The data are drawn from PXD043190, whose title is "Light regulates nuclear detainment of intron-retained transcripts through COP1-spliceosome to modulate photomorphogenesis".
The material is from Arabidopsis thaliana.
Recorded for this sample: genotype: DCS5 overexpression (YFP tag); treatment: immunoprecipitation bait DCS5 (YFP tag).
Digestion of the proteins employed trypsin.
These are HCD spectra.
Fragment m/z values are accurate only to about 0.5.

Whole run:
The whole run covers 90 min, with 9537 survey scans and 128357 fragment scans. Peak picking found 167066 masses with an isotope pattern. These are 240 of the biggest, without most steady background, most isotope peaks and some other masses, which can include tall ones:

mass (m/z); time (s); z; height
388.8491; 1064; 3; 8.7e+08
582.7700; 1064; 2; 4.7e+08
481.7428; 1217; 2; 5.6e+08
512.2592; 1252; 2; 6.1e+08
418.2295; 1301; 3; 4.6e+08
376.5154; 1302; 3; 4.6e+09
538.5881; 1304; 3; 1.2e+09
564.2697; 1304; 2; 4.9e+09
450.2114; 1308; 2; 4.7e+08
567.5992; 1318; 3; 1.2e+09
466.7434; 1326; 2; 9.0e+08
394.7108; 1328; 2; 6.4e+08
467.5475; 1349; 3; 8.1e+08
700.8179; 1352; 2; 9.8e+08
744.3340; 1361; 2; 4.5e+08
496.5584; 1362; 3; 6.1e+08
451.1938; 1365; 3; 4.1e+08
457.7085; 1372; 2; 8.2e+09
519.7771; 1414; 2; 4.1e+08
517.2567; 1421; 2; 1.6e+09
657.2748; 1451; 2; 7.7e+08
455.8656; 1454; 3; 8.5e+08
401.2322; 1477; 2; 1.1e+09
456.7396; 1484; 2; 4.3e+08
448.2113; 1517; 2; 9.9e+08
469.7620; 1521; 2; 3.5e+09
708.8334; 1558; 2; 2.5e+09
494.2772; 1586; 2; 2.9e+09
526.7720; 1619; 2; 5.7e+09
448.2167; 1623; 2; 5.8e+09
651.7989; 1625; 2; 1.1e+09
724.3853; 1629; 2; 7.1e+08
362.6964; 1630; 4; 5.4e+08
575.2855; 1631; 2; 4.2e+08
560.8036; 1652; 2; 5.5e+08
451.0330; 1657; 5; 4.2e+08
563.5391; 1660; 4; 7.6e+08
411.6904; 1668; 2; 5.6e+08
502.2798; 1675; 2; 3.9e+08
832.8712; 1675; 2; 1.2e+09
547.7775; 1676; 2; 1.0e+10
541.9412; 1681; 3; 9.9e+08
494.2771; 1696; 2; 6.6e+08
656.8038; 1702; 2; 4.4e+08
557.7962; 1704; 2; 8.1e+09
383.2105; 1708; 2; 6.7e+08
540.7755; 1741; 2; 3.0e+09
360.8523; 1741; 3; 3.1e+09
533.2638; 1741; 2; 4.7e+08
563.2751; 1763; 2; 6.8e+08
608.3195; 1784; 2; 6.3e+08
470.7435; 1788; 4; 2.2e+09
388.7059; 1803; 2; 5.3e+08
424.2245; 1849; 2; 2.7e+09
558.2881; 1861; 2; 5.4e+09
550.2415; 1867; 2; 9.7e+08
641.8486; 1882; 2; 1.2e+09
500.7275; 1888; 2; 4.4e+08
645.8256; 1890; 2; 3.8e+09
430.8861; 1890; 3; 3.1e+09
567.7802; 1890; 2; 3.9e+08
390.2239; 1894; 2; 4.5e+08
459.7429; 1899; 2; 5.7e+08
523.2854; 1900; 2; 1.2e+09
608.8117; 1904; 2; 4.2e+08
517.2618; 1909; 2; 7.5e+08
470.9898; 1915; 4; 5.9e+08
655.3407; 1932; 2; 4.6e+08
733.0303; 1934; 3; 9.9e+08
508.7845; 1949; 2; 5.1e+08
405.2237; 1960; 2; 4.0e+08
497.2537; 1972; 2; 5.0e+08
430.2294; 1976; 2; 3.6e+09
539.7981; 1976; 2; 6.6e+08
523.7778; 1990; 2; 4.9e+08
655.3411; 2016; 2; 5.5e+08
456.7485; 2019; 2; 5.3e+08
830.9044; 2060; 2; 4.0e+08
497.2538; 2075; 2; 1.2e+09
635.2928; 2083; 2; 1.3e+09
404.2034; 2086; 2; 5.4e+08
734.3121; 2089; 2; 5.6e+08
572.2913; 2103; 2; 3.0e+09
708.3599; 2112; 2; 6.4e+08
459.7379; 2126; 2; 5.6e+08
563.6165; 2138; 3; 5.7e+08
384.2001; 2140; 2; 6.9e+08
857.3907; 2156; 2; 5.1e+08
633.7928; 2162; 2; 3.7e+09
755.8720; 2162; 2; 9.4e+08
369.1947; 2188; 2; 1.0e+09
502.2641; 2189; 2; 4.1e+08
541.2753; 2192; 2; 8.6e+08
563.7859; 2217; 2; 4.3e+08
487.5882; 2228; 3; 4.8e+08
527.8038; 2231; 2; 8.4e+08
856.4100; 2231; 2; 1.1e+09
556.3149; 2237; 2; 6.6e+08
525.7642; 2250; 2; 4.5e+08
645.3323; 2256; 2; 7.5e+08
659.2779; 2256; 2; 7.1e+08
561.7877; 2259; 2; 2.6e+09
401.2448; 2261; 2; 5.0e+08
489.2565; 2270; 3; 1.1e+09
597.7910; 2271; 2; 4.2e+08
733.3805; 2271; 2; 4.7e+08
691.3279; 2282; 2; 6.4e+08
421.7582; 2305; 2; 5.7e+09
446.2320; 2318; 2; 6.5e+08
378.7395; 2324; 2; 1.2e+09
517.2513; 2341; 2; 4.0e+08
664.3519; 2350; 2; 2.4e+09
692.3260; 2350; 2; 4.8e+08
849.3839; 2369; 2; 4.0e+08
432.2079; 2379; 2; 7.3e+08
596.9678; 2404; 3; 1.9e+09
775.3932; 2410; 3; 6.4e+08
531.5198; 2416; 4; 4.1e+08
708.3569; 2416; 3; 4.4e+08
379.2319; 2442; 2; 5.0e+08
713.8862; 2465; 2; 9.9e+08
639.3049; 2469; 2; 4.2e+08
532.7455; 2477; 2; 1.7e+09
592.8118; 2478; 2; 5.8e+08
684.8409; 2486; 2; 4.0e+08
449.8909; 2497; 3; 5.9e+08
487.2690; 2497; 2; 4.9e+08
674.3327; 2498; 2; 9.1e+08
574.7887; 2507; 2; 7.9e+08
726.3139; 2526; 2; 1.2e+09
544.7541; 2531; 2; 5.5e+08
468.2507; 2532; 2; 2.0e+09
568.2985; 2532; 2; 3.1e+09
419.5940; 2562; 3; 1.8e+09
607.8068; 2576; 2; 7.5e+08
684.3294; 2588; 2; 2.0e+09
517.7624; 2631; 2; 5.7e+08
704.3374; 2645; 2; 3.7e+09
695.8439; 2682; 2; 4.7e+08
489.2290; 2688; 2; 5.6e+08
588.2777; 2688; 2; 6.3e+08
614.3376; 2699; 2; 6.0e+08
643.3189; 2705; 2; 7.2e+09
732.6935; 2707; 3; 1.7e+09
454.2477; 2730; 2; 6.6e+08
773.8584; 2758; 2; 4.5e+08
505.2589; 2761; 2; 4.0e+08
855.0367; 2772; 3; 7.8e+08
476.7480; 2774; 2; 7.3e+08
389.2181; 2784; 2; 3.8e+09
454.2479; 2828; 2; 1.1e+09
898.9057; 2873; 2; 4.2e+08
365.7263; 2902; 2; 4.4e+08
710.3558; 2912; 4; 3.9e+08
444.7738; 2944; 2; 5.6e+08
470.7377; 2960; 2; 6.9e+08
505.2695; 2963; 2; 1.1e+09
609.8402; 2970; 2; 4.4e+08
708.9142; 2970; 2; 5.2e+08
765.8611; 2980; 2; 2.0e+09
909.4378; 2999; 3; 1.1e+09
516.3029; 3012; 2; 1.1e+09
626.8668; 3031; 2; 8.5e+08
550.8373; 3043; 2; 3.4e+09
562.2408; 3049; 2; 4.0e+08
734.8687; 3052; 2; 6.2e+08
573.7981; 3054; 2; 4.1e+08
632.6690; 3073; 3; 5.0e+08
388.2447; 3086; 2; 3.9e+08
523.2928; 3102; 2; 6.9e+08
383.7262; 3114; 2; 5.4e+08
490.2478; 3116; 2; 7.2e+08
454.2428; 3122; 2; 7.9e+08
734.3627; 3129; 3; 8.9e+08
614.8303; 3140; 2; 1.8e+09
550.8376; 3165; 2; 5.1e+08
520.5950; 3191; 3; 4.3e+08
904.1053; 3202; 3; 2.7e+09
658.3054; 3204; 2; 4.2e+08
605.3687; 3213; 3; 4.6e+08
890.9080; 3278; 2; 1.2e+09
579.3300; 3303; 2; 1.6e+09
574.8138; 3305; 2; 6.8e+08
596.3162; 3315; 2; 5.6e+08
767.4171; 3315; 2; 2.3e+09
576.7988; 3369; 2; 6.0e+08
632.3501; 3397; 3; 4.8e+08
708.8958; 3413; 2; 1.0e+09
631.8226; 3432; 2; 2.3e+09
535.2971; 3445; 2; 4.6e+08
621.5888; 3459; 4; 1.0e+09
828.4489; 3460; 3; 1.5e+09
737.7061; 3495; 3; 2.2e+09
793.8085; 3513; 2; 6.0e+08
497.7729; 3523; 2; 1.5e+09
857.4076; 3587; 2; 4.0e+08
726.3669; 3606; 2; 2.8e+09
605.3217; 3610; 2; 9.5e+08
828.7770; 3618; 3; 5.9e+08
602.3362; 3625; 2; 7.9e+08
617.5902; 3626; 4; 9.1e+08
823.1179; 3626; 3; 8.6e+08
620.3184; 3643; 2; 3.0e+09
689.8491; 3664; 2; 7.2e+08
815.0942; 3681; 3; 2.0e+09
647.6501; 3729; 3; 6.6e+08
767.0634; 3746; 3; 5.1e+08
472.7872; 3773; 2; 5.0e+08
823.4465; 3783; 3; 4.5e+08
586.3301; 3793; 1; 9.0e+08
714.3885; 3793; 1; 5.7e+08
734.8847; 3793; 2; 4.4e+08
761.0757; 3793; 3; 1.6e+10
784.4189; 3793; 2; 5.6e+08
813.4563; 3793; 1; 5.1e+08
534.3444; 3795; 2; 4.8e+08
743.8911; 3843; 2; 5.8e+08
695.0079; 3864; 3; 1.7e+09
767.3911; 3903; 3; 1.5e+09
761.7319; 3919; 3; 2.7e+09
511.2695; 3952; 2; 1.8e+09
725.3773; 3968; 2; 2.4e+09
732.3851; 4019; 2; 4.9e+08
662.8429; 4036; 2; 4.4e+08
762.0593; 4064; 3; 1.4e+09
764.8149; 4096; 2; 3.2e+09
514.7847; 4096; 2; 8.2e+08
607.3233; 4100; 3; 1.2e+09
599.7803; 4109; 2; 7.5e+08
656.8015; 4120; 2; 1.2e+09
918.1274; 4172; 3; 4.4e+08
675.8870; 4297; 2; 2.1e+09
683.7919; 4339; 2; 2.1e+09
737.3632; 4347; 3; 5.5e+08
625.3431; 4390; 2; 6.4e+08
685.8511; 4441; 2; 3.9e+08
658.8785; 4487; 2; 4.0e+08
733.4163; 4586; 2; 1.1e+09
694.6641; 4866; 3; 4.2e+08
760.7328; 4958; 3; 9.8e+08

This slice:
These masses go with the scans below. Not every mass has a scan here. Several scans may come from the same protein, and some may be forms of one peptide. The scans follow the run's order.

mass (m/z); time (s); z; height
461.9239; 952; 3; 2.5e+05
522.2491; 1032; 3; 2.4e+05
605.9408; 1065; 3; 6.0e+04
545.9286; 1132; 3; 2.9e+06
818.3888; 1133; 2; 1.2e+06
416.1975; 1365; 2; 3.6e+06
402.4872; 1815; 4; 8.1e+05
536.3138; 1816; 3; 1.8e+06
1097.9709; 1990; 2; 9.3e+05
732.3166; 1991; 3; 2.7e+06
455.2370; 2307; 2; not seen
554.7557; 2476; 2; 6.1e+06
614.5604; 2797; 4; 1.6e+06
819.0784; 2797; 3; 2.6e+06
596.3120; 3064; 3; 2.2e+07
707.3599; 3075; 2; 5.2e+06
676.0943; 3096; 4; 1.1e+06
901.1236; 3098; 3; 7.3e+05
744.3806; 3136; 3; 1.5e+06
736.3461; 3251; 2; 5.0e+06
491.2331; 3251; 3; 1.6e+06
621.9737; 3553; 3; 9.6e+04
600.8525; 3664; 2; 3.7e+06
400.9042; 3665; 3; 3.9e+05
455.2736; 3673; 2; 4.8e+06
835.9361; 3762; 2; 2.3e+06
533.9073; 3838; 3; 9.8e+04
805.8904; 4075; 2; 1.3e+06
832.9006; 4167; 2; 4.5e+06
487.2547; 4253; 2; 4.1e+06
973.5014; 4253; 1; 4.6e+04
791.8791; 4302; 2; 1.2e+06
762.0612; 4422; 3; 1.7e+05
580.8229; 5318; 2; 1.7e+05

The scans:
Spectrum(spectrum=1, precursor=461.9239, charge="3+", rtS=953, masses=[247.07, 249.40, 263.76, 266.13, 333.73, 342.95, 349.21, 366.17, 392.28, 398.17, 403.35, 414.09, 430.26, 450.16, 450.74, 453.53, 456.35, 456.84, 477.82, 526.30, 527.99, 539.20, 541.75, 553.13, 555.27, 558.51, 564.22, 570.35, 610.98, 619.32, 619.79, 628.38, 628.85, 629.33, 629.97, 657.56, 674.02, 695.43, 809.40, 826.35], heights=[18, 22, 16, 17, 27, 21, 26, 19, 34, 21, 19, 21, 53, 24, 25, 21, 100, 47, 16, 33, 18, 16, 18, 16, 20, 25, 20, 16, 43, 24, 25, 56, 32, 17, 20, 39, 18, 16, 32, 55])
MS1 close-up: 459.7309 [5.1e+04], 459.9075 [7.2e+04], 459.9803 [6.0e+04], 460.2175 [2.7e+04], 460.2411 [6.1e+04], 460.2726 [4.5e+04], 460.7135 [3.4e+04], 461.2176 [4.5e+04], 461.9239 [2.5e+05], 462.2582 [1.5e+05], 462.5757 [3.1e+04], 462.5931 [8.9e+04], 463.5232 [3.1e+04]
Matched peaks:
- 430.26: y4
- 558.51: y5
- 564.22: y10++
- 628.38: y11++
- 826.35: b7
- 477.82: b8++
- 526.30: b9++
- 414.09: b3 or b7++
- 619.32: b11++ or y11-H2O++
Sequence: KEREPADKPSVK
Posterior probability: 99%

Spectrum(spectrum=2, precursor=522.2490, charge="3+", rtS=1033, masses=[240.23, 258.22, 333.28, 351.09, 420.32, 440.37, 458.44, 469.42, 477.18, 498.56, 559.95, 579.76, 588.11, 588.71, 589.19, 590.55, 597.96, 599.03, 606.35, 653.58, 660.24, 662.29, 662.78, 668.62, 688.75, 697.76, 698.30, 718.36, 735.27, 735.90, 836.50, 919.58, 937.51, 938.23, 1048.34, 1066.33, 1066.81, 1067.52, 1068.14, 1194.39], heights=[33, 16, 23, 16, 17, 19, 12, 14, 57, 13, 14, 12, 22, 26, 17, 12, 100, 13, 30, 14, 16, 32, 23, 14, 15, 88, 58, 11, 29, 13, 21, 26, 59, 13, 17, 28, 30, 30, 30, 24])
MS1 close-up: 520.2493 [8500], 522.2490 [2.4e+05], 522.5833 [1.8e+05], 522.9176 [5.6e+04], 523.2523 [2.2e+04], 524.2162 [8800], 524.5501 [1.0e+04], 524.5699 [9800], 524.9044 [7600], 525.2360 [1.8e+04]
Matched peaks:
- 333.28: y3
- 420.32: y4
- 477.18: y5
- 606.35: y6
- 735.27: y7
- 836.50: y8
- 937.51: y9
- 469.42: y9++
- 597.96: y11++
- 662.29: y12++
- 697.76: y13++
- 258.22: y2-H2O
- 718.36: y7-NH3
- 653.58: y12-H2O++
Sequence: AVAEKETTEEGSGEK
Posterior probability: 99%

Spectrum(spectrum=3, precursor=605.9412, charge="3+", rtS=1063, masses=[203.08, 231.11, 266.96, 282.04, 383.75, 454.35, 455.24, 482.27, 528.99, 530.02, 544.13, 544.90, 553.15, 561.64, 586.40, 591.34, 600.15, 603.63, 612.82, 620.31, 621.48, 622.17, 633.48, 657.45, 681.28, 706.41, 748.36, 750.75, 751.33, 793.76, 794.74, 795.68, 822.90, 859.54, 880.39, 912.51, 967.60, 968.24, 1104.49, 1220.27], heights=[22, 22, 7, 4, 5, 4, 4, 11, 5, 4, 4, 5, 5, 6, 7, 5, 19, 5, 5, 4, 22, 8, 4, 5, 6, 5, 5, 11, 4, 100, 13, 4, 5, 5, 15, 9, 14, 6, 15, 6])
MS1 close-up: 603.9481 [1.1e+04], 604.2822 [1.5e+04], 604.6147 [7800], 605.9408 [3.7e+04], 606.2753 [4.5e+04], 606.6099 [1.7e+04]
Matched peaks:
- 880.39: y8
- 967.60: y9
- 1104.49: y10
- 621.48: y11++
- 706.41: y13++
- 793.76: y15++
- 231.11: b2
- 748.36: y7-NH3
- 203.08: a2
- 600.15: parent-H2O+++
Sequence: TESSVAHHSDTESSVSR
Posterior probability: 90%

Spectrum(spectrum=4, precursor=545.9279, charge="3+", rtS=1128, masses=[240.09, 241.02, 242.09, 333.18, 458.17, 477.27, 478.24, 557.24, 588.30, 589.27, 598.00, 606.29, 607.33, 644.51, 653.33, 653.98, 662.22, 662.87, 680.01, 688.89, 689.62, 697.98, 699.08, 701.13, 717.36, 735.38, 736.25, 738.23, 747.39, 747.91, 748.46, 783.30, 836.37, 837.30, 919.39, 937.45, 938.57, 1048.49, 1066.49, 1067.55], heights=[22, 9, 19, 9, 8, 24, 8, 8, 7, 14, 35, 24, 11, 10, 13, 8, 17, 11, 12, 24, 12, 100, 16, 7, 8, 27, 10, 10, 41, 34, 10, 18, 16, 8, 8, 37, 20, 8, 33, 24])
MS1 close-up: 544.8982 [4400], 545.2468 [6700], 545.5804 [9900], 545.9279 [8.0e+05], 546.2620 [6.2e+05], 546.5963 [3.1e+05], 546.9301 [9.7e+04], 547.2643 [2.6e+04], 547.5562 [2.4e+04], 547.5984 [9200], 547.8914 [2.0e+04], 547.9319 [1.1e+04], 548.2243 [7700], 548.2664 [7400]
Against scan 2, this peptide measures about 71.04 Da heavier. Recurring here: scan 2's y5, y6, y7, y8, y9, y11++, y12++ and y13++.
Matched peaks:
- 333.18: y3
- 477.27: y5
- 606.29: y6
- 735.38: y7
- 836.37: y8
- 937.45: y9
- 1066.49: y10
- 598.00: y11++
- 662.22: y12++
- 697.98: y13++
- 747.39: y14++
- 242.09: b3
- 588.30: y6-H2O
- 717.36: y7-H2O
- 919.39: y9-H2O
- 1048.49: y10-H2O
- 653.33: y12-H2O++
- 688.89: y13-H2O++
- 478.24: y5 iso1
- 607.33: y6 iso1
- 736.25: y7 iso1
- 837.30: y8 iso1
- 938.57: y9 iso1
- 1067.55: y10 iso1
Sequence: AAVAEKETTEEGSGEK
Posterior probability: 99%

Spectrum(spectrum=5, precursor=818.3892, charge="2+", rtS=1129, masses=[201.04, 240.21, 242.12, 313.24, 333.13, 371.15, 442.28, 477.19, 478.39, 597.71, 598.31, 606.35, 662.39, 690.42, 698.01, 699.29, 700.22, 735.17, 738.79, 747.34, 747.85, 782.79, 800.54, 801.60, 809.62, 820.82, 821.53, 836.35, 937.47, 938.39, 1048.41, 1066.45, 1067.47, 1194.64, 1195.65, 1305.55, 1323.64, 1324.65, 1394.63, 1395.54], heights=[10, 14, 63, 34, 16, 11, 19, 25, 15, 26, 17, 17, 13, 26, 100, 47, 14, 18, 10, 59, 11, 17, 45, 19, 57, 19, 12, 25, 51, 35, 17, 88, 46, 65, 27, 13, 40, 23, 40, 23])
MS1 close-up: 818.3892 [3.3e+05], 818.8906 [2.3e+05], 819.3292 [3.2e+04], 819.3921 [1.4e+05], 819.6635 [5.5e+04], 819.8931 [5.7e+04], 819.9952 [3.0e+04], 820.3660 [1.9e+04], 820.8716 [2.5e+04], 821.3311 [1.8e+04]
The same neutral mass as scan 4, in a different charge state and at about the same time. The peaks in common include scan 4's y7, y8, y9, y10, y11++, y12++, y13++ and y14++.
Matched peaks:
- 333.13: y3
- 477.19: y5
- 606.35: y6
- 735.17: y7
- 836.35: y8
- 937.47: y9
- 1066.45: y10
- 1194.64: y11
- 597.71: y11++
- 1323.64: y12
- 662.39: y12++
- 1394.63: y13
- 698.01: y13++
- 747.34: y14++
- 782.79: y15++
- 242.12: b3
- 313.24: b4
- 442.28: b5
- 699.29: b7
- 800.54: b8
- 1048.41: y10-H2O
- 1305.55: y12-H2O
- 809.62: parent-H2O++
- 700.22: b7 iso1
- 801.60: b8 iso1
- 938.39: y9 iso1
- 1067.47: y10 iso1
- 1195.65: y11 iso1
- 1324.65: y12 iso1
- 1395.54: y13 iso1
Sequence: AAVAEKETTEEGSGEK
Posterior probability: 99%

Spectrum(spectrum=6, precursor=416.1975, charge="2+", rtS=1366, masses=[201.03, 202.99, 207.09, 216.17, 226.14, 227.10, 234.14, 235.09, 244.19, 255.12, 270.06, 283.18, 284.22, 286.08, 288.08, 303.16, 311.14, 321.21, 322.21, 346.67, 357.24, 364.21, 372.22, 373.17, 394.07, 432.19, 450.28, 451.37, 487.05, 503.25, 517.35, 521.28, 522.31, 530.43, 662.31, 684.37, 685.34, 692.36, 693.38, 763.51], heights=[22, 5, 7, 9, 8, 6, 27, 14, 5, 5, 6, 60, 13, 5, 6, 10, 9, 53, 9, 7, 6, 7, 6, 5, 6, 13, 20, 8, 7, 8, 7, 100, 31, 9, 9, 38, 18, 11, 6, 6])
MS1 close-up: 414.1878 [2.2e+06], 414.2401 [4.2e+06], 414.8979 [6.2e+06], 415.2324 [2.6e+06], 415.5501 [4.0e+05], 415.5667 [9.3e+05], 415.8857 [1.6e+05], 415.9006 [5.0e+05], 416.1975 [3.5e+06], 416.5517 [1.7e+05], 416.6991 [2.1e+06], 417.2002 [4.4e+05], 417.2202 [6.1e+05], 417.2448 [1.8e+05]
Matched peaks:
- 234.14: y2
- 321.21: y3
- 450.28: y4
- 521.28: y5
- 684.37: y6
- 311.14: b2
- 685.34: b6
- 216.17: y2-H2O
- 303.16: y3-H2O
- 432.19: y4-H2O
- 503.25: y5-H2O
- 364.21: b3-H2O
- 283.18: a2
- 451.37: y4 iso1
- 522.31: y5 iso1
Sequence: FYAESSK
Posterior probability: 99%

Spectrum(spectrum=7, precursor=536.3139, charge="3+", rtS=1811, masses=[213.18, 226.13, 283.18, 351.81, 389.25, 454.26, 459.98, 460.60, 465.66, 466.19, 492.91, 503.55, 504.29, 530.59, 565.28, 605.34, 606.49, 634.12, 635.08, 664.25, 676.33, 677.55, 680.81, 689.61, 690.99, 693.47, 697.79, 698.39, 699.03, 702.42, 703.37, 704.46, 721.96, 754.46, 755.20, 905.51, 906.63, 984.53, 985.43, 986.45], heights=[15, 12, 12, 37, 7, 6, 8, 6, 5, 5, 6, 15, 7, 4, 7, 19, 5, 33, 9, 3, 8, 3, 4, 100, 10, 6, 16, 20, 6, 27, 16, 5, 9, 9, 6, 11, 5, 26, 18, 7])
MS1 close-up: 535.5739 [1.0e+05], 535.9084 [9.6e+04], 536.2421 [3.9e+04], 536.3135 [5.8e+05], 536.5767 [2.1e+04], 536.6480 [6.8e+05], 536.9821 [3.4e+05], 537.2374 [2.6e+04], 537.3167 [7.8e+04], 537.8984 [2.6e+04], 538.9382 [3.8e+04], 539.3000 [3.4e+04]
Matched peaks:
- 504.29: y4
- 702.42: y6
- 984.53: y9
- 634.12: y12++
- 698.39: y13++
- 754.46: y14++
- 503.55: y14+++
- 213.18: b2
- 905.51: b9
- 351.81: y6++ or b7-H2O++
- 703.37: y6 iso1
- 906.63: b9 iso1
- 985.43: y9 iso1
Sequence: VIQGPKPGKPTDLTR
Posterior probability: 99%

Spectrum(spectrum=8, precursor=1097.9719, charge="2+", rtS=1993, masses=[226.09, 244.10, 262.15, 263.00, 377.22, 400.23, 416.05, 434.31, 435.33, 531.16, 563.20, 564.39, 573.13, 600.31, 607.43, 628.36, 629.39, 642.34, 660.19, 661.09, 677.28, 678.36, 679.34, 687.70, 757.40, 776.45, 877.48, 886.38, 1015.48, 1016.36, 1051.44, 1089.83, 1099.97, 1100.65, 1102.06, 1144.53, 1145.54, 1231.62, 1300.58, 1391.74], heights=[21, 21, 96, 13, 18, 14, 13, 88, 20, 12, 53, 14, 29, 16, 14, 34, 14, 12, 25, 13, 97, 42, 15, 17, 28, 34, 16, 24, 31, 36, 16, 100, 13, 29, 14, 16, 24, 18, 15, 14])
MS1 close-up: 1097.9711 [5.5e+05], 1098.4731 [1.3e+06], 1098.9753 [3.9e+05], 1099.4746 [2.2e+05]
Matched peaks:
- 262.15: y2
- 377.22: y3
- 434.31: y4
- 563.20: y5
- 677.28: y6
- 776.45: y7
- 877.48: y8
- 1051.44: y10
- 244.10: b2
- 400.23: b3
- 628.36: b5
- 757.40: b6
- 886.38: b7
- 1015.48: b8
- 1144.53: b9
- 1231.62: b10
- 226.09: b2-H2O
- 1300.58: b11-H2O
- 600.31: a5
- 660.19: y6-NH3 or b11++
- 1089.83: parent-NH3++
- 435.33: y4 iso1
- 564.39: y5 iso1
- 629.39: b5 iso1
- 678.36: y6 iso1
Sequence: WGRVEEEEESSTVNEGDDK
Posterior probability: 99%

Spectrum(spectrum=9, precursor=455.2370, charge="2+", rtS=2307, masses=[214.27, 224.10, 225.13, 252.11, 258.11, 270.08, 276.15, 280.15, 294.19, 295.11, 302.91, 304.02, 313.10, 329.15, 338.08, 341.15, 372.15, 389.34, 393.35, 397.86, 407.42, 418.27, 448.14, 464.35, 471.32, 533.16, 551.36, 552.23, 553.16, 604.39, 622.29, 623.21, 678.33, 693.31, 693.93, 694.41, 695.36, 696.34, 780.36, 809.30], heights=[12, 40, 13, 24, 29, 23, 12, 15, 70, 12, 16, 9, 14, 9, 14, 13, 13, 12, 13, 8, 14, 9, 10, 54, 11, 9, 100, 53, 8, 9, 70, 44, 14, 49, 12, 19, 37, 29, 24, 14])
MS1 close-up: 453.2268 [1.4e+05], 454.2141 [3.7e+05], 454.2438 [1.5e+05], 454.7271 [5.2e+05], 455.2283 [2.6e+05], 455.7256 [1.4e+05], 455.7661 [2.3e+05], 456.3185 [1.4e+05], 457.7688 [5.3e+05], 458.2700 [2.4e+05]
Matched peaks:
- 294.19: y2
- 407.42: y3
- 464.35: y4
- 551.36: y5
- 622.29: y6
- 693.31: y7
- 780.36: y8
- 389.34: y3-H2O
- 604.39: y6-H2O
- 270.08: b3-H2O
- 341.15: b4-H2O
- 276.15: y2-H2O or y5++
Sequence: ESAASGLFK
Posterior probability: 99%

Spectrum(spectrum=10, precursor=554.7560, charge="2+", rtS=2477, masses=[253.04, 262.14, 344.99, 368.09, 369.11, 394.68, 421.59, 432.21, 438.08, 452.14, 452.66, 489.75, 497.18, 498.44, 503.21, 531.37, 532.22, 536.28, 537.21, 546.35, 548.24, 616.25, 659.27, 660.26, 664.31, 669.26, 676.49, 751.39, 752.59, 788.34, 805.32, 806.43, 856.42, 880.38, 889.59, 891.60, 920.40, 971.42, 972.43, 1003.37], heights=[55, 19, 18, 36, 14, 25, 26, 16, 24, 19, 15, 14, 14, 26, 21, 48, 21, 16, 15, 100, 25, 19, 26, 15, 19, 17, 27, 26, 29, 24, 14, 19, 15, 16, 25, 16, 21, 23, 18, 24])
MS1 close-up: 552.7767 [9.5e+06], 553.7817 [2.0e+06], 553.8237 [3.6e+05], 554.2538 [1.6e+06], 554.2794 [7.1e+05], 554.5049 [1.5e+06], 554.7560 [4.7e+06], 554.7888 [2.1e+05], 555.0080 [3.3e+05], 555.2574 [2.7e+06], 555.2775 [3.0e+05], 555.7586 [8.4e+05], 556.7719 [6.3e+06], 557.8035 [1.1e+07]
Matched peaks:
- 856.42: y7
- 971.42: y8
- 253.04: b2
- 368.09: b3
- 531.37: b4
- 659.27: b5
- 806.43: b6
- 920.40: b7
- 788.34: b6-H2O
- 503.21: a4
- 532.22: b4 iso1
- 972.43: y8 iso1
Sequence: HDDYKFNGL
Posterior probability: 99%

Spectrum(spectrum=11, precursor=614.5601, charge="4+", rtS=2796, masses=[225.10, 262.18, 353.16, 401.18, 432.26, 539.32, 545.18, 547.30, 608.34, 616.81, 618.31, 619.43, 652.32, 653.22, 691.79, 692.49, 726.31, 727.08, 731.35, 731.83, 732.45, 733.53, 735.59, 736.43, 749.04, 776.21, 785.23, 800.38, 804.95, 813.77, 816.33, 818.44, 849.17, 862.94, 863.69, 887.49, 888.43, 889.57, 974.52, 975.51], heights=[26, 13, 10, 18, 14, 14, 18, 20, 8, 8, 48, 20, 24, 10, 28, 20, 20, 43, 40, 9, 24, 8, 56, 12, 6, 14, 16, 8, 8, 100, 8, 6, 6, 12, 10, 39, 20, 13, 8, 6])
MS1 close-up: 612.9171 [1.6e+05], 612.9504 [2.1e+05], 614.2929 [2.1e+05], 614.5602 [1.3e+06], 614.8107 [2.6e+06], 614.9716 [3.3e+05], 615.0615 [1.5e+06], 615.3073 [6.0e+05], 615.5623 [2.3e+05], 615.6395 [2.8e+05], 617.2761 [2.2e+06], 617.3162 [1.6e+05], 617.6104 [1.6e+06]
Matched peaks:
- 262.18: y2
- 432.26: y4
- 547.30: y5
- 618.31: y6
- 731.35: y7
- 887.49: y9
- 225.10: b2
- 353.16: b3
- 539.32: b5
- 652.32: b6
- 691.79: b12++
- 735.59: b13++
- 785.23: b14++
- 813.77: b15++
- 862.94: b16++
- 726.31: b13-H2O++ or b21-H2O+++
- 619.43: y6 iso1
- 653.22: b6 iso1
- 888.43: y9 iso1
Sequence: SHQGEIPYREGQSVGVIADGIDK
Posterior probability: 99%

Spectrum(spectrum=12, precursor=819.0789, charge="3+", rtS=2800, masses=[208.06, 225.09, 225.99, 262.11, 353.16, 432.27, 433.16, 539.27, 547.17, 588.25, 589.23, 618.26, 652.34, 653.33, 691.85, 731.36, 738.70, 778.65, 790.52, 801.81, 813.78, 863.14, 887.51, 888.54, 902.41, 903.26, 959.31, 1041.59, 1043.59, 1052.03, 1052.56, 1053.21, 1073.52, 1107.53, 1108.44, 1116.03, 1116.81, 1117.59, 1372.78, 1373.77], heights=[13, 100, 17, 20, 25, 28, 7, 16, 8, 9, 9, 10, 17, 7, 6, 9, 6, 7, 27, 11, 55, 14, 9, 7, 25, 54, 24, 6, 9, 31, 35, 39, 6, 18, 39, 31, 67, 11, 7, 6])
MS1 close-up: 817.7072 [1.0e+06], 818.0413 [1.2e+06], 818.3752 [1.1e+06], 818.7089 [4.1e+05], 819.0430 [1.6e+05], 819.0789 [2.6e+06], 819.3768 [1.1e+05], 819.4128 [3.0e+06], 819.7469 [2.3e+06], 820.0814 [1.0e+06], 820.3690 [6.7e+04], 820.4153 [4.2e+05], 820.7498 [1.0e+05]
Same neutral mass as scan 11, in a different charge state and at about the same time. Recurring here: scan 11's b12++, b16++, y2, y4, y5, y6, y7 and y9.
Matched peaks:
- 262.11: y2
- 432.27: y4
- 547.17: y5
- 618.26: y6
- 731.36: y7
- 887.51: y9
- 1073.52: y11
- 902.41: y17++
- 959.31: y18++
- 1052.03: y20++
- 1116.03: y21++
- 790.52: y22+++
- 225.09: b2
- 353.16: b3
- 539.27: b5
- 652.34: b6
- 691.85: b12++
- 863.14: b16++
- 1107.53: y21-NH3++ or y21-H2O++
- 433.16: y4 iso1
- 653.33: b6 iso1
- 888.54: y9 iso1
Sequence: SHQGEIPYREGQSVGVIADGIDK
Posterior probability: 99%

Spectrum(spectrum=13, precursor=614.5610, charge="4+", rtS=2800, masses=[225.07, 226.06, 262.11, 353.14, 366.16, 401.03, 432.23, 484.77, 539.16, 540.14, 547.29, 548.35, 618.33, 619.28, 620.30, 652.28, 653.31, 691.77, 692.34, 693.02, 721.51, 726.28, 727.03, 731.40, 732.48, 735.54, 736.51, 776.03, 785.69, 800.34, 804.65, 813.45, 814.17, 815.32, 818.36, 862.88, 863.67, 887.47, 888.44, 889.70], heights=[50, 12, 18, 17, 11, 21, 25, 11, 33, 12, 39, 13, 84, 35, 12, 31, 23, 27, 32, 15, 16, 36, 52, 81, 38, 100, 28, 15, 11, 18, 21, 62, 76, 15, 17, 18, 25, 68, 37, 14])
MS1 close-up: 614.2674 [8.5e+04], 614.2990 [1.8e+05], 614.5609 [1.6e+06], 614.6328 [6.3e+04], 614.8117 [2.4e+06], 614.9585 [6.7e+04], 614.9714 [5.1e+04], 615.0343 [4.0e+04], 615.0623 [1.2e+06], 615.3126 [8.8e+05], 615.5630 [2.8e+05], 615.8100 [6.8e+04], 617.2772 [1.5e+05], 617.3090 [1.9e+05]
Same neutral mass as scan 12, in a different charge state and at about the same time. Shared peaks include scan 12's b12++, b16++, y2, y4, y5, y6, y7 and y9.
Matched peaks:
- 262.11: y2
- 432.23: y4
- 547.29: y5
- 618.33: y6
- 731.40: y7
- 887.47: y9
- 225.07: b2
- 353.14: b3
- 539.16: b5
- 652.28: b6
- 691.77: b12++
- 735.54: b13++
- 813.45: b15++
- 862.88: b16++
- 776.03: b14-H2O++
- 366.16: y7++ or b7-H2O++
- 540.14: b5 iso1
- 548.35: y5 iso1
- 619.28: y6 iso1
- 732.48: y7 iso1
- 888.44: y9 iso1
Sequence: SHQGEIPYREGQSVGVIADGIDK
Posterior probability: 99%

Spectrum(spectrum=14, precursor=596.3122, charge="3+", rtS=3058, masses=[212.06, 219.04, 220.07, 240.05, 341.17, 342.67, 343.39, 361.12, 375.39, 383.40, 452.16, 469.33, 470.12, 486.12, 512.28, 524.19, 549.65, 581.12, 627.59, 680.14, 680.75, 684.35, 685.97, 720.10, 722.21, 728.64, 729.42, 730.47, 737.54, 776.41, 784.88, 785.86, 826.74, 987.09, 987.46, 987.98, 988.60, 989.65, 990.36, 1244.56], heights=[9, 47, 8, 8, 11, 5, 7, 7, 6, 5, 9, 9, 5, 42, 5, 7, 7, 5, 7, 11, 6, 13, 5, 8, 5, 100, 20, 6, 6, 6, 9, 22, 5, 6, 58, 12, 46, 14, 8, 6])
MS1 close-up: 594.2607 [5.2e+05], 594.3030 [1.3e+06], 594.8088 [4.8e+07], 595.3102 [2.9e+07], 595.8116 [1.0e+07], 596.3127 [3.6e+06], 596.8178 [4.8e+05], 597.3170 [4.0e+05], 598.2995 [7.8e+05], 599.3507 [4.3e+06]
Matched peaks:
- 361.12: y2
- 776.41: y6
- 987.46: y8
- 1244.56: y10
- 680.14: y11++
- 728.64: y12++
- 486.12: y12+++
- 784.88: y13++
- 219.04: b2
Sequence: AFLPNEKPNSSQLWR
Posterior probability: 99%

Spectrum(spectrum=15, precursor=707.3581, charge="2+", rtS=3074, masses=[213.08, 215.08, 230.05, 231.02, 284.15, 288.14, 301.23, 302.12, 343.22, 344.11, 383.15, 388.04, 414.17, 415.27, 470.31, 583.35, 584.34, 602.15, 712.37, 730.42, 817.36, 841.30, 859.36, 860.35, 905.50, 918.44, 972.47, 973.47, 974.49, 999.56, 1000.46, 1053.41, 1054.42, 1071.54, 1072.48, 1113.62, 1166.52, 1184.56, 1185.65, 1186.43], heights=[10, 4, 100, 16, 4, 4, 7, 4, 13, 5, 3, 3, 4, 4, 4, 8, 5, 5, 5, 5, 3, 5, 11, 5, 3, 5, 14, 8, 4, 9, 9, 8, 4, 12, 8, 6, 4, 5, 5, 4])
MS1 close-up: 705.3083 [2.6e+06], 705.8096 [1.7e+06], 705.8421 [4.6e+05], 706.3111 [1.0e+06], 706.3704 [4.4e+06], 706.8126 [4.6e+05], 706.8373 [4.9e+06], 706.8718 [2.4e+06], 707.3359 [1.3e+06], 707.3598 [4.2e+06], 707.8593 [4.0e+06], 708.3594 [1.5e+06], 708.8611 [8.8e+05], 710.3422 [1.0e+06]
Matched peaks:
- 230.05: y2
- 343.22: y3
- 215.08: b2
- 344.11: b3
- 602.15: b5
- 730.42: b6
- 859.36: b7
- 972.47: b8
- 1071.54: b9
- 1184.56: b10
- 213.08: y2-NH3
- 712.37: b6-H2O
- 841.30: b7-H2O
- 1166.52: b10-H2O
- 860.35: b7 iso1
- 973.47: b8 iso1
- 1072.48: b9 iso1
Sequence: DVEEEKEIVLPN
Posterior probability: 99%

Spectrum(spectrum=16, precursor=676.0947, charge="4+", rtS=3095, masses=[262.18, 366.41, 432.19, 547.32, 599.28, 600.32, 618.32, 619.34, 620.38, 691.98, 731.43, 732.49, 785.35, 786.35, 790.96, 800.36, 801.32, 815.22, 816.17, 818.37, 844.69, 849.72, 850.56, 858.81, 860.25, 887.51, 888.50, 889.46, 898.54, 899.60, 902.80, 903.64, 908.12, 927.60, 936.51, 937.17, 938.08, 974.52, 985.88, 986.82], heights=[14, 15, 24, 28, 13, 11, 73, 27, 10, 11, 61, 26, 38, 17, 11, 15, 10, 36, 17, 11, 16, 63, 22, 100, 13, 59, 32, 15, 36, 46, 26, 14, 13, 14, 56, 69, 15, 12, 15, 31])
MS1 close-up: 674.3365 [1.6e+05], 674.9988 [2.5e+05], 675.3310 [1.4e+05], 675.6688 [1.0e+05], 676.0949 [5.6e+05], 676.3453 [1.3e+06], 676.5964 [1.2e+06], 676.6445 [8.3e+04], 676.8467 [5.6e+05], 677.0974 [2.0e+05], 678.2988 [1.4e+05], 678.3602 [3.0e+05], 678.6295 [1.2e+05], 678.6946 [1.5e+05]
Relative to scan 13, the neutral mass is about 246.13 Da heavier. Shared peaks include scan 13's y2, y4, y5, y6, y7 and y9. Shifted by that mass, divided by the ion's charge: that scan's b3 to 599.28 (b5 here), b5 to 785.35 (b7 here), b6 to 898.54 (b8 here), b12++ to 815.22 (b14++ here), b13++ to 858.81 (b15++ here).
Matched peaks:
- 262.18: y2
- 432.19: y4
- 547.32: y5
- 618.32: y6
- 731.43: y7
- 366.41: y7++
- 887.51: y9
- 902.80: y17++
- 599.28: b5
- 785.35: b7
- 898.54: b8
- 815.22: b14++
- 858.81: b15++
- 908.12: b16++
- 936.51: b17++
- 985.88: b18++
- 927.60: b17-H2O++
- 619.34: y6 iso1
- 732.49: y7 iso1
- 786.35: b7 iso1
- 888.50: y9 iso1
Sequence: VFSHQGEIPYREGQSVGVIADGIDK
Posterior probability: 99%

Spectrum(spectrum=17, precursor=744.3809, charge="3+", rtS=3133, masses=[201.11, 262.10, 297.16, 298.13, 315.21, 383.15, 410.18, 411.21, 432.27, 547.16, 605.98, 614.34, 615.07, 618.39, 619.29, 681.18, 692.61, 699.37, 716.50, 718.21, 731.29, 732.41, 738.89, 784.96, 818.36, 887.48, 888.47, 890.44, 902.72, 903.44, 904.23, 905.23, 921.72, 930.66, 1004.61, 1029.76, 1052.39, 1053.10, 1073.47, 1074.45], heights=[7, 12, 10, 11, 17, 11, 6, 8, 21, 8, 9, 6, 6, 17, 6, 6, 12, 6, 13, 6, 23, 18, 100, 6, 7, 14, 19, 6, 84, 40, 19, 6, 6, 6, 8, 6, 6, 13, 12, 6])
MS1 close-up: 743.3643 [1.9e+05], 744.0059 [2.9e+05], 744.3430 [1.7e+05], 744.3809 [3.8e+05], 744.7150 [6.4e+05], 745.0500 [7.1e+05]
Compared with scan 11, this peptide measures about 224.09 Da lighter. The peaks in common include that scan's y2, y4, y5, y6, y7 and y9. Shifted by that mass: that scan's b5 to 315.21 (b3 here).
Matched peaks:
- 262.10: y2
- 432.27: y4
- 547.16: y5
- 618.39: y6
- 731.29: y7
- 887.48: y9
- 1073.47: y11
- 902.72: y17++
- 1052.39: y20++
- 315.21: b3
- 297.16: b3-H2O
- 298.13: b3-NH3
- 410.18: b4-H2O
- 411.21: b4-NH3
- 614.34: b11-H2O++
- 692.61: b13-H2O++
- 619.29: y6 iso1
- 1074.45: y11 iso1
Sequence: QGEIPYREGQSVGVIADGIDK
Posterior probability: 99%

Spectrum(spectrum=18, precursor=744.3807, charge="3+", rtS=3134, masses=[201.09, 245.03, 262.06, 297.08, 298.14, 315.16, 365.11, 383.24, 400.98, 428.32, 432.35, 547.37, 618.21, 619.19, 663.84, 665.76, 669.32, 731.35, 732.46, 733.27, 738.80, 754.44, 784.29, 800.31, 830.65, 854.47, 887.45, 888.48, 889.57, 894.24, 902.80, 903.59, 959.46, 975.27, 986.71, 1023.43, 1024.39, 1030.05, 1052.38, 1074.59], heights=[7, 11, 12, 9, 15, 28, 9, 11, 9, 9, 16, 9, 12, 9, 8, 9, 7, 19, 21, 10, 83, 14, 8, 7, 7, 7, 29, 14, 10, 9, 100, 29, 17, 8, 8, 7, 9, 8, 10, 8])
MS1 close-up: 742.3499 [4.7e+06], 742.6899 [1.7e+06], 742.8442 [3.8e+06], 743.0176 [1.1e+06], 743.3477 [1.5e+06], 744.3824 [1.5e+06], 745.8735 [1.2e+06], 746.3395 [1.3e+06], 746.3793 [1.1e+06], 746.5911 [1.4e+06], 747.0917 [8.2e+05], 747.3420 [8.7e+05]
The same precursor as scan 17 and at about the same time. The peaks in common include that scan's y2, y4, y5, y6, y7, y9, y17++ and y20++.
Matched peaks:
- 262.06: y2
- 432.35: y4
- 547.37: y5
- 618.21: y6
- 731.35: y7
- 830.65: y8
- 887.45: y9
- 986.71: y10
- 902.80: y17++
- 959.46: y18++
- 1023.43: y19++
- 1052.38: y20++
- 315.16: b3
- 428.32: b4
- 245.03: y2-NH3
- 297.08: b3-H2O
- 298.14: b3-NH3
- 663.84: b12-H2O++
- 888.48: y9 iso1
Sequence: QGEIPYREGQSVGVIADGIDK
Posterior probability: 99%

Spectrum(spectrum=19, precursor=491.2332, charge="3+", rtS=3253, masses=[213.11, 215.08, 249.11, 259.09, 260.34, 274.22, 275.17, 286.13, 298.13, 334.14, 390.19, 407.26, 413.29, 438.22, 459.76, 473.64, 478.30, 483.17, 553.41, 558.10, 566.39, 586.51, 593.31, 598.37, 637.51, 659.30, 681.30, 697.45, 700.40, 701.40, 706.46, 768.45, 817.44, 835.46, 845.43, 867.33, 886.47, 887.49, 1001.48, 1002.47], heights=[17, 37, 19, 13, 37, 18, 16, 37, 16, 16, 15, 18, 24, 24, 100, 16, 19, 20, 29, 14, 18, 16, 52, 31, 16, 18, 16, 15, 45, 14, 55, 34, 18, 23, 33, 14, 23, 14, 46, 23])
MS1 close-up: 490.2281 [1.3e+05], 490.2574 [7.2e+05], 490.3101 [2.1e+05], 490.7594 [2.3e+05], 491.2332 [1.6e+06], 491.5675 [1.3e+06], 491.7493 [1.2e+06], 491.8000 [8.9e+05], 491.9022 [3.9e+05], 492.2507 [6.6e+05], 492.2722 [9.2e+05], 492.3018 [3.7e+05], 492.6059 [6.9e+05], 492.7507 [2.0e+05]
Matched peaks:
- 438.22: y3
- 553.41: y4
- 700.40: y5
- 886.47: y6
- 1001.48: y7
- 558.10: y8++
- 586.51: y9++
- 701.40: y5 iso1
- 887.49: y6 iso1
- 1002.47: y7 iso1
Sequence: ANDGIDWFDYKK
Posterior probability: 99%

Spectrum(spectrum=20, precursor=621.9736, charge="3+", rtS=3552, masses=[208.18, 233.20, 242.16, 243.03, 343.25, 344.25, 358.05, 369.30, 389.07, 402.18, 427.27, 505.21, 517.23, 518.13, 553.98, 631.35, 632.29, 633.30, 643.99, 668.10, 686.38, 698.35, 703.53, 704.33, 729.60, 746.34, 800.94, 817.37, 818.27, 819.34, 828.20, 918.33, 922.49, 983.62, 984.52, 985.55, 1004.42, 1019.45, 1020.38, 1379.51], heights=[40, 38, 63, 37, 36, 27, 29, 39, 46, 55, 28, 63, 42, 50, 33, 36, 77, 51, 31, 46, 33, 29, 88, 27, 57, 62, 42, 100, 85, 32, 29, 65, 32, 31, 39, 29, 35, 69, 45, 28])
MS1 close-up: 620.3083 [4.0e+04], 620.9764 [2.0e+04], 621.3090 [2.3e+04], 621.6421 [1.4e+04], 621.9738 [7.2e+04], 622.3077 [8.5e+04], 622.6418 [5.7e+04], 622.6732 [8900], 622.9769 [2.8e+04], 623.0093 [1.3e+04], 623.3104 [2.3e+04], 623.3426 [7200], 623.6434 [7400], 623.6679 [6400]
Matched peaks:
- 402.18: y3
- 517.23: y4
- 632.29: y5
- 817.37: y7
- 918.33: y8
- 1019.45: y9
- 242.16: b2
- 389.07: b3
- 631.35: b5
- 746.34: b6
- 1020.38: y9 iso1
Sequence: LQFIEDVTTNADDVQR
Posterior probability: 99%

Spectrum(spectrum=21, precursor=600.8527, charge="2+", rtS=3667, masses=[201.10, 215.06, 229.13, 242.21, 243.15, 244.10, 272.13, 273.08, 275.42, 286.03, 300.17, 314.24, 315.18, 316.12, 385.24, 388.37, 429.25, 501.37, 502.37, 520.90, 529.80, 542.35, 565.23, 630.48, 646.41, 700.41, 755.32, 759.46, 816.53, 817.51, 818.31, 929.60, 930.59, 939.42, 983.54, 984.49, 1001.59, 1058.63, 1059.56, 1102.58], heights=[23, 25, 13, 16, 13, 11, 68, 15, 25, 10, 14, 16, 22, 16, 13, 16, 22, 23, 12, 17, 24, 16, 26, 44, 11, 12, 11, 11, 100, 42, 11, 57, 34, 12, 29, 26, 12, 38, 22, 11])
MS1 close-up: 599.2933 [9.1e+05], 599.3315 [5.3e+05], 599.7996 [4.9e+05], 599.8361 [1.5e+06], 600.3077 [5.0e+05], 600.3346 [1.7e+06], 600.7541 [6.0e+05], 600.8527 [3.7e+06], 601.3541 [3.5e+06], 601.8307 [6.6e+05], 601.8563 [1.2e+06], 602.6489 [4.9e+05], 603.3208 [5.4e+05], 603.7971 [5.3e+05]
Matched peaks:
- 388.37: y3
- 501.37: y4
- 630.48: y5
- 816.53: y6
- 929.60: y7
- 1058.63: y8
- 529.80: y8++
- 272.13: b3
- 385.24: b4
- 700.41: b6
- 817.51: y6 iso1
- 930.59: y7 iso1
- 1059.56: y8 iso1
Sequence: AAELWELLKK
Posterior probability: 99%

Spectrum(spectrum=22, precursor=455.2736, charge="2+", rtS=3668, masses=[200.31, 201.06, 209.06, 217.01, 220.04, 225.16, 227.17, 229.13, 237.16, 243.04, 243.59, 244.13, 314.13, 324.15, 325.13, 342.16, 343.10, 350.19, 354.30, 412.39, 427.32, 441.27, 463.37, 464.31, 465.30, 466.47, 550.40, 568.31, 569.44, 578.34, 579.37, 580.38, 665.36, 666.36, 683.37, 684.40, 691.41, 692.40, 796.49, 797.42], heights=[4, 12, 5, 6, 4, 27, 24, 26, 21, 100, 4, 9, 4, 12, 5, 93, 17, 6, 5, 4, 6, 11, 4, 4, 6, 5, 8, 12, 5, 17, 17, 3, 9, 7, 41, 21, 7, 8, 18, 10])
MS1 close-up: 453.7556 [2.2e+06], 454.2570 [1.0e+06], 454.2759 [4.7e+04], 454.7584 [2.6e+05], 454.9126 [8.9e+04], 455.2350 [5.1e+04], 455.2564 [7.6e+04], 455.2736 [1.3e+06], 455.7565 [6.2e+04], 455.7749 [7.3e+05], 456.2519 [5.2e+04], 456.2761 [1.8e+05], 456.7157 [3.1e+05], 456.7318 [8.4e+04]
Matched peaks:
- 243.04: y2
- 683.37: y6
- 796.49: y7
- 227.17: b2
- 225.16: y2-H2O
- 665.36: y6-H2O
- 209.06: b2-H2O
- 314.13: a3
- 427.32: a4
- 324.15: b3-H2O or y3-H2O
- 342.16: y3 or b3
- 550.40: b5-H2O or y5-H2O
- 568.31: y5 or b5
- 684.40: y6 iso1
- 797.42: y7 iso1
Sequence: LLDLIVHS
Posterior probability: 99%

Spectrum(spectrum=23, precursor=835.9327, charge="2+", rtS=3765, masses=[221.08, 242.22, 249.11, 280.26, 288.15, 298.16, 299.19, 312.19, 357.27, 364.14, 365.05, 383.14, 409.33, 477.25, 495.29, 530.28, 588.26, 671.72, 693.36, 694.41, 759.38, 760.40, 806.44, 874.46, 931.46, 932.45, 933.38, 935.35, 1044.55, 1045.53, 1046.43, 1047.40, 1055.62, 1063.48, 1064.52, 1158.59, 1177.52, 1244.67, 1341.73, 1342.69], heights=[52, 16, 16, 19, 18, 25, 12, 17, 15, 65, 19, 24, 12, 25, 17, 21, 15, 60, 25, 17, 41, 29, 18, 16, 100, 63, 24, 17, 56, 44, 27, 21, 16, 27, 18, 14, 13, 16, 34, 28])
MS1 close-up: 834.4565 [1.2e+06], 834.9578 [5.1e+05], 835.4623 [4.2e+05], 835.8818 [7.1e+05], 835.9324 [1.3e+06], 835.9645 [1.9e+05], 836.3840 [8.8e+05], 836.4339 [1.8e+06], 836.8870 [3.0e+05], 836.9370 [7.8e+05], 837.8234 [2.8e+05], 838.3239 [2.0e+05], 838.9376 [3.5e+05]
Matched peaks:
- 288.15: y2
- 530.28: y4
- 759.38: y7
- 874.46: y8
- 931.46: y9
- 1044.55: y10
- 1244.67: y12
- 1341.73: y13
- 671.72: y13++
- 312.19: b3-H2O
- 409.33: b4-H2O
- 932.45: y9 iso1
- 1045.53: y10 iso1
- 1342.69: y13 iso1
Sequence: VTEPSLLGDGGDLEIR
Posterior probability: 99%

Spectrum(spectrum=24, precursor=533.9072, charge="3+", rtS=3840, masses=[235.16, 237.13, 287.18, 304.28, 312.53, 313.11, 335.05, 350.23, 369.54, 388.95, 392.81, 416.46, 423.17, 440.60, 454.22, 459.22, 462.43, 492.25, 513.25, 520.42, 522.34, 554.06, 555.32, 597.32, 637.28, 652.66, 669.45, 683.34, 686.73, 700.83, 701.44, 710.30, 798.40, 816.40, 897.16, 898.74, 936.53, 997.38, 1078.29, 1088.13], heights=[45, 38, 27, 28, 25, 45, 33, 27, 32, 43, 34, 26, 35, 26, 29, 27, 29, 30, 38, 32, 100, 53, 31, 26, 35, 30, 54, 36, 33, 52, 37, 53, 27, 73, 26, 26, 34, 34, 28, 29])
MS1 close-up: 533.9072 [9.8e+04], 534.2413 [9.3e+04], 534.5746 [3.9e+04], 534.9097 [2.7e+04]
Matched peaks:
- 554.06: y4
- 701.44: y5
- 816.40: y6
- 1078.29: y8
- 423.17: b4
- 522.34: b5
- 669.45: b6
- 335.05: b6++
- 392.81: b7++
- 710.30: b12++
- 798.40: y6-H2O
Sequence: DGLHVFDDFRESY
Posterior probability: 99%

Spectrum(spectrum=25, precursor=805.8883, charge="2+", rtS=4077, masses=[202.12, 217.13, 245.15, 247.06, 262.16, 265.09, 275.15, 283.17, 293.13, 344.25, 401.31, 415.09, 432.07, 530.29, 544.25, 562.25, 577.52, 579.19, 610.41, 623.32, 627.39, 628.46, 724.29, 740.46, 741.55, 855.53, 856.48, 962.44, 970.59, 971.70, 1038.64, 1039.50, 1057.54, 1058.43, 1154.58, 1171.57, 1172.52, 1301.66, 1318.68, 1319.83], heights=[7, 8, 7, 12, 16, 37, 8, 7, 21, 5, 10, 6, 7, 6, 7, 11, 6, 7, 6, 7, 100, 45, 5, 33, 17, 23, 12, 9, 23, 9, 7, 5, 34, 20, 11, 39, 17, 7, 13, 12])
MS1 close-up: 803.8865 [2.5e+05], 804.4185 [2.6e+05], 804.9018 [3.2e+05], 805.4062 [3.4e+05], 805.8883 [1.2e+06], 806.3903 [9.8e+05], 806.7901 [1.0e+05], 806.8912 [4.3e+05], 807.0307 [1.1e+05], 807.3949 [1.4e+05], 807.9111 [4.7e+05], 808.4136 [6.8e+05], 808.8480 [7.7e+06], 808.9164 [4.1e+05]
Matched peaks:
- 401.31: y3
- 530.29: y4
- 627.39: y5
- 740.46: y6
- 855.53: y7
- 970.59: y8
- 1057.54: y9
- 1171.57: y10
- 1318.68: y11
- 293.13: b2
- 610.41: y5-NH3
- 1154.58: y10-NH3
- 577.52: y10-H2O++
- 1301.66: y11-NH3
- 275.15: b2-H2O
- 623.32: b5-H2O
- 265.09: a2
- 628.46: y5 iso1
- 856.48: y7 iso1
- 971.70: y8 iso1
- 1058.43: y9 iso1
- 1172.52: y10 iso1
- 1319.83: y11 iso1
Sequence: EYFNSDDIPELIR
Posterior probability: 99%

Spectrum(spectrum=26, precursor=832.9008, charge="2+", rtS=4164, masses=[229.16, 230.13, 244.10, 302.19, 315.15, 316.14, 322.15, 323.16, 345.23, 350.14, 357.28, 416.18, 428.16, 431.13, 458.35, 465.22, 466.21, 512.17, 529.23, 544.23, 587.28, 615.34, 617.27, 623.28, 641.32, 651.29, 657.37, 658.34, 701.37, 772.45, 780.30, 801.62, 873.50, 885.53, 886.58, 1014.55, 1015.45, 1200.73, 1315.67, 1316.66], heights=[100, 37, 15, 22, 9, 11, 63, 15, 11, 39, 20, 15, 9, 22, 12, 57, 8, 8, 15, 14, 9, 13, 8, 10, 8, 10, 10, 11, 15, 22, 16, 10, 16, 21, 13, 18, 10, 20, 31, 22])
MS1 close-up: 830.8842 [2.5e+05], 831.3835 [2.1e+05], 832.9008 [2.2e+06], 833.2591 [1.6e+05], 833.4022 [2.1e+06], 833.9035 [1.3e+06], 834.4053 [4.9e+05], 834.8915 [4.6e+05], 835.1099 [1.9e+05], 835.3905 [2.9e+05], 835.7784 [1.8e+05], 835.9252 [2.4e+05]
Matched peaks:
- 229.16: y2
- 357.28: y3
- 458.35: y4
- 587.28: y5
- 701.37: y6
- 772.45: y7
- 885.53: y8
- 1014.55: y9
- 1200.73: y10
- 1315.67: y11
- 658.34: y11++
- 350.14: b2
- 465.22: b3
- 651.29: b4
- 780.30: b5
- 322.15: a2
- 623.28: a4
- 466.21: b3 iso1
- 886.58: y8 iso1
- 1015.45: y9 iso1
- 1316.66: y11 iso1
Sequence: YWDWELANETKPL
Posterior probability: 99%

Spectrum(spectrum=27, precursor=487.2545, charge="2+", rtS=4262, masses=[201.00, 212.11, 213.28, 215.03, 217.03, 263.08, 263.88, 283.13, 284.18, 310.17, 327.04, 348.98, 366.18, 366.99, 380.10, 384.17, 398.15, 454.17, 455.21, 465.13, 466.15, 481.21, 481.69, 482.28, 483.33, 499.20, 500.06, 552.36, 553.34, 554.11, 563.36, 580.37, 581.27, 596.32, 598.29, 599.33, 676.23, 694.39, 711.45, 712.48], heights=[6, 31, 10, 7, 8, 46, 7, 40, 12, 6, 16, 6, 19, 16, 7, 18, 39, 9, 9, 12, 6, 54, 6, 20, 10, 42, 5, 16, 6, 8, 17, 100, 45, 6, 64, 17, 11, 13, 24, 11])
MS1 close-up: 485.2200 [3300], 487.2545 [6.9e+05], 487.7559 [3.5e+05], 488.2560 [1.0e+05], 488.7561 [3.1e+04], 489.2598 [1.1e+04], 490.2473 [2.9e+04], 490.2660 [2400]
Matched peaks:
- 263.08: y2
- 327.04: b3
- 398.15: b4
- 499.20: b5
- 598.29: b6
- 711.45: b7
- 310.17: b3-NH3
- 380.10: b4-H2O
- 481.21: b5-H2O
- 694.39: b7-NH3
- 500.06: b5 iso1
- 599.33: b6 iso1
- 712.48: b7 iso1
Sequence: DPNATVIML
Posterior probability: 99%

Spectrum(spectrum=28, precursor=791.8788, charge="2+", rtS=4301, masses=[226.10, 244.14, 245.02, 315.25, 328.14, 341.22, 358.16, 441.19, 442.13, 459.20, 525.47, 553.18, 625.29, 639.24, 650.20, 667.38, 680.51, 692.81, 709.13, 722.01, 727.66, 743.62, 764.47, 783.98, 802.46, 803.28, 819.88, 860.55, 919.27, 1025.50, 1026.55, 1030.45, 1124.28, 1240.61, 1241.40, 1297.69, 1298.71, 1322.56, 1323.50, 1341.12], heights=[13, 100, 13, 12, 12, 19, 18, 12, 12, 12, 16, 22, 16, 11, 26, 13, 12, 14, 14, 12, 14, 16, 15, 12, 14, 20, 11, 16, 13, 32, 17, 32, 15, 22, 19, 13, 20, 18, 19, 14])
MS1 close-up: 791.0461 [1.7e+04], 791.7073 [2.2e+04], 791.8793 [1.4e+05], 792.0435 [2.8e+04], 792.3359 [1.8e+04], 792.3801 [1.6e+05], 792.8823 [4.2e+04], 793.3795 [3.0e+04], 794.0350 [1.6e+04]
Matched peaks:
- 244.14: y2
- 358.16: y3
- 459.20: y4
- 802.46: y7
- 1030.45: y9
- 1240.61: y11
- 1297.69: y12
- 743.62: y14++
- 553.18: b6
- 667.38: b7
- 1025.50: b10
- 1124.28: b11
- 226.10: y2-H2O
- 341.22: y3-NH3
- 441.19: y4-H2O
- 650.20: b7-NH3
- 1322.56: b13-NH3
- 315.25: a4
- 1026.55: b10 iso1
- 1323.50: b13-NH3 iso1
Sequence: PGMGPLNNEDVTNPK
Posterior probability: 99%

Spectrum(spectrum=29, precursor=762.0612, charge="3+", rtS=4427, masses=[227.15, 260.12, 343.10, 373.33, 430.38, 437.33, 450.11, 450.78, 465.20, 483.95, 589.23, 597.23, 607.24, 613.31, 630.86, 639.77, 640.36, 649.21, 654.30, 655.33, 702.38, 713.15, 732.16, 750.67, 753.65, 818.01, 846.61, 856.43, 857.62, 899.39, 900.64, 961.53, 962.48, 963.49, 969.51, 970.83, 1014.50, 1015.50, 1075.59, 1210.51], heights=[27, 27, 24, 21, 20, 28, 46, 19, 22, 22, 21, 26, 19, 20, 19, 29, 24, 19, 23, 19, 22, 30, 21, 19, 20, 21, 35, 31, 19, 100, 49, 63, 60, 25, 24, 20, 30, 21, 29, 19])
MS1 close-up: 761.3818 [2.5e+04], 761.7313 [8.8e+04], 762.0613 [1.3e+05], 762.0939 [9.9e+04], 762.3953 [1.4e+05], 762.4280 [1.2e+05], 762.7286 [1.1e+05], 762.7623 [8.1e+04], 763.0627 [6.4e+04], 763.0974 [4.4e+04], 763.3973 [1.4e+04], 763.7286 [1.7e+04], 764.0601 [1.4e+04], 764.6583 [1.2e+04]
Matched peaks: nothing assigned
Sequence: unidentified

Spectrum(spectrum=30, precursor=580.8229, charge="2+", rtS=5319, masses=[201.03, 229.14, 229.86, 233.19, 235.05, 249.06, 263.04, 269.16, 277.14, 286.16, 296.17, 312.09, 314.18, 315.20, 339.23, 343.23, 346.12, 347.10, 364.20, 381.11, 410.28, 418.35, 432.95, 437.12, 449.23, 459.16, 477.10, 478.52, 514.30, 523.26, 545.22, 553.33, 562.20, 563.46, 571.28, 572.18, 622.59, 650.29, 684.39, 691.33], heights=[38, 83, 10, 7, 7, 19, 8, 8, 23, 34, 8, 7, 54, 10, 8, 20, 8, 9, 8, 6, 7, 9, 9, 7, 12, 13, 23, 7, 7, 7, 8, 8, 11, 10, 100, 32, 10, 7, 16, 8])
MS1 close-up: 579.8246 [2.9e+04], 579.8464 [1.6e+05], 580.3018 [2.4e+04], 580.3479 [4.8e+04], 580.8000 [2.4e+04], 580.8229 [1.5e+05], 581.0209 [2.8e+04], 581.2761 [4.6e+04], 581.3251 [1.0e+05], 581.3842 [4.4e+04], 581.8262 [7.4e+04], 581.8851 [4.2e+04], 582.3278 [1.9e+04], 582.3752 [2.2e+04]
Matched peaks:
- 229.14: y2
- 571.28: y6
- 684.39: y7
- 201.03: b2
- 314.18: b3
- 269.16: y3-NH3
- 553.33: y6-H2O
- 296.17: b3-H2O
- 459.16: b4-H2O
- 449.23: a4
- 286.16: y3 or a3
Sequence: SILYIPGMGPL
Posterior probability: 99%

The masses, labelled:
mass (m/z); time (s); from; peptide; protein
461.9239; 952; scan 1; KEREPADKPSVK; STT3A
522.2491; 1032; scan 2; AVAEKETTEEGSGEK; HSP90-5
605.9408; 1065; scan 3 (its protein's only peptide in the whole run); TESSVAHHSDTESSVSR; Uncharacterized protein (A0A178WLW0) (rests on one peptide)
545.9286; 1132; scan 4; AAVAEKETTEEGSGEK; HSP90-5
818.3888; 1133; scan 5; AAVAEKETTEEGSGEK; HSP90-5
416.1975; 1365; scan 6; FYAESSK; CLC2
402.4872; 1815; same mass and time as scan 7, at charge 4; VIQGPKPGKPTDLTR; CLC2
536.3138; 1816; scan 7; VIQGPKPGKPTDLTR; CLC2
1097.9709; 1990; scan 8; WGRVEEEEESSTVNEGDDK; HSP90-5
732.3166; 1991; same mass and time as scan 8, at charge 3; WGRVEEEEESSTVNEGDDK; HSP90-5
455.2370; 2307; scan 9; ESAASGLFK; FGT1
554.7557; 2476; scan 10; HDDYKFNGL; LFNR2
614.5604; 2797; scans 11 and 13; SHQGEIPYREGQSVGVIADGIDK; LFNR2
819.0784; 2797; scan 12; SHQGEIPYREGQSVGVIADGIDK; LFNR2
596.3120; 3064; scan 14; AFLPNEKPNSSQLWR; FGT1
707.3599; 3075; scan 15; DVEEEKEIVLPN; FKBP17-2
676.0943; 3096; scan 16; VFSHQGEIPYREGQSVGVIADGIDK; LFNR2
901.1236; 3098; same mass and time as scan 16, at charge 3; VFSHQGEIPYREGQSVGVIADGIDK; LFNR2
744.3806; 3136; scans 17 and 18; QGEIPYREGQSVGVIADGIDK; LFNR2
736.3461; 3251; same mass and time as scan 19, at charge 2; ANDGIDWFDYKK; LFNR2
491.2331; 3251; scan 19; ANDGIDWFDYKK; LFNR2
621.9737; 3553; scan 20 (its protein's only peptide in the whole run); LQFIEDVTTNADDVQR; GH3.6 (rests on one peptide)
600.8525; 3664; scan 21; AAELWELLKK; LFNR2
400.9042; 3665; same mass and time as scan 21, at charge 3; AAELWELLKK; LFNR2
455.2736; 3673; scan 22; LLDLIVHS; HSP90-5
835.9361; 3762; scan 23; VTEPSLLGDGGDLEIR; HSP90-5
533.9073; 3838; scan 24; DGLHVFDDFRESY; STT3A
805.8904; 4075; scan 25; EYFNSDDIPELIR; MRF3
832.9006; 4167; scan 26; YWDWELANETKPL; HSP90-5
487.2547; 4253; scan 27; DPNATVIML; LFNR2
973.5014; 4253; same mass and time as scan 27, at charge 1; DPNATVIML; LFNR2
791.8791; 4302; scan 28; PGMGPLNNEDVTNPK; HSP90-5
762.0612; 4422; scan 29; unassigned; -
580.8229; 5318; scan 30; SILYIPGMGPL; HSP90-5

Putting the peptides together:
- Scans 1 and 24: 2 peptides of Dolichyl-diphosphooligosaccharide--protein glycosyltransferase subunit STT3A (STT3A, Q93ZY3). These scans cover residues 492-503 and 557-569 of its 779 residues.
- Scans 2, 4, 5, 8, 22, 23, 26, 28 and 30: 8 peptides of Heat shock protein 90-5, chloroplastic (HSP90-5, Q9SIF2). These scans cover residues 63-78, 88-95, 123-138, 323-335, 378-397 and 741-759 of its 780 residues.
- Scans 6 and 7: 2 peptides of Clathrin light chain 2 (CLC2, O04209). These scans cover residues 156-162 and 198-212 of its 258 residues.
- Scans 9 and 14: 2 peptides of Protein FORGETTER 1 (FGT1, F4IF36). These scans cover residues 531-545 and 1152-1160 of its 1295 residues.
- Scans 10, 11, 12, 13, 16, 17, 18, 19, 21 and 27: 7 peptides of Ferredoxin--NADP reductase, leaf isozyme 2, chloroplastic (LFNR2, Q8W493). These scans cover residues 116-140, 215-223, 244-252, 310-319 and 345-356 of its 369 residues.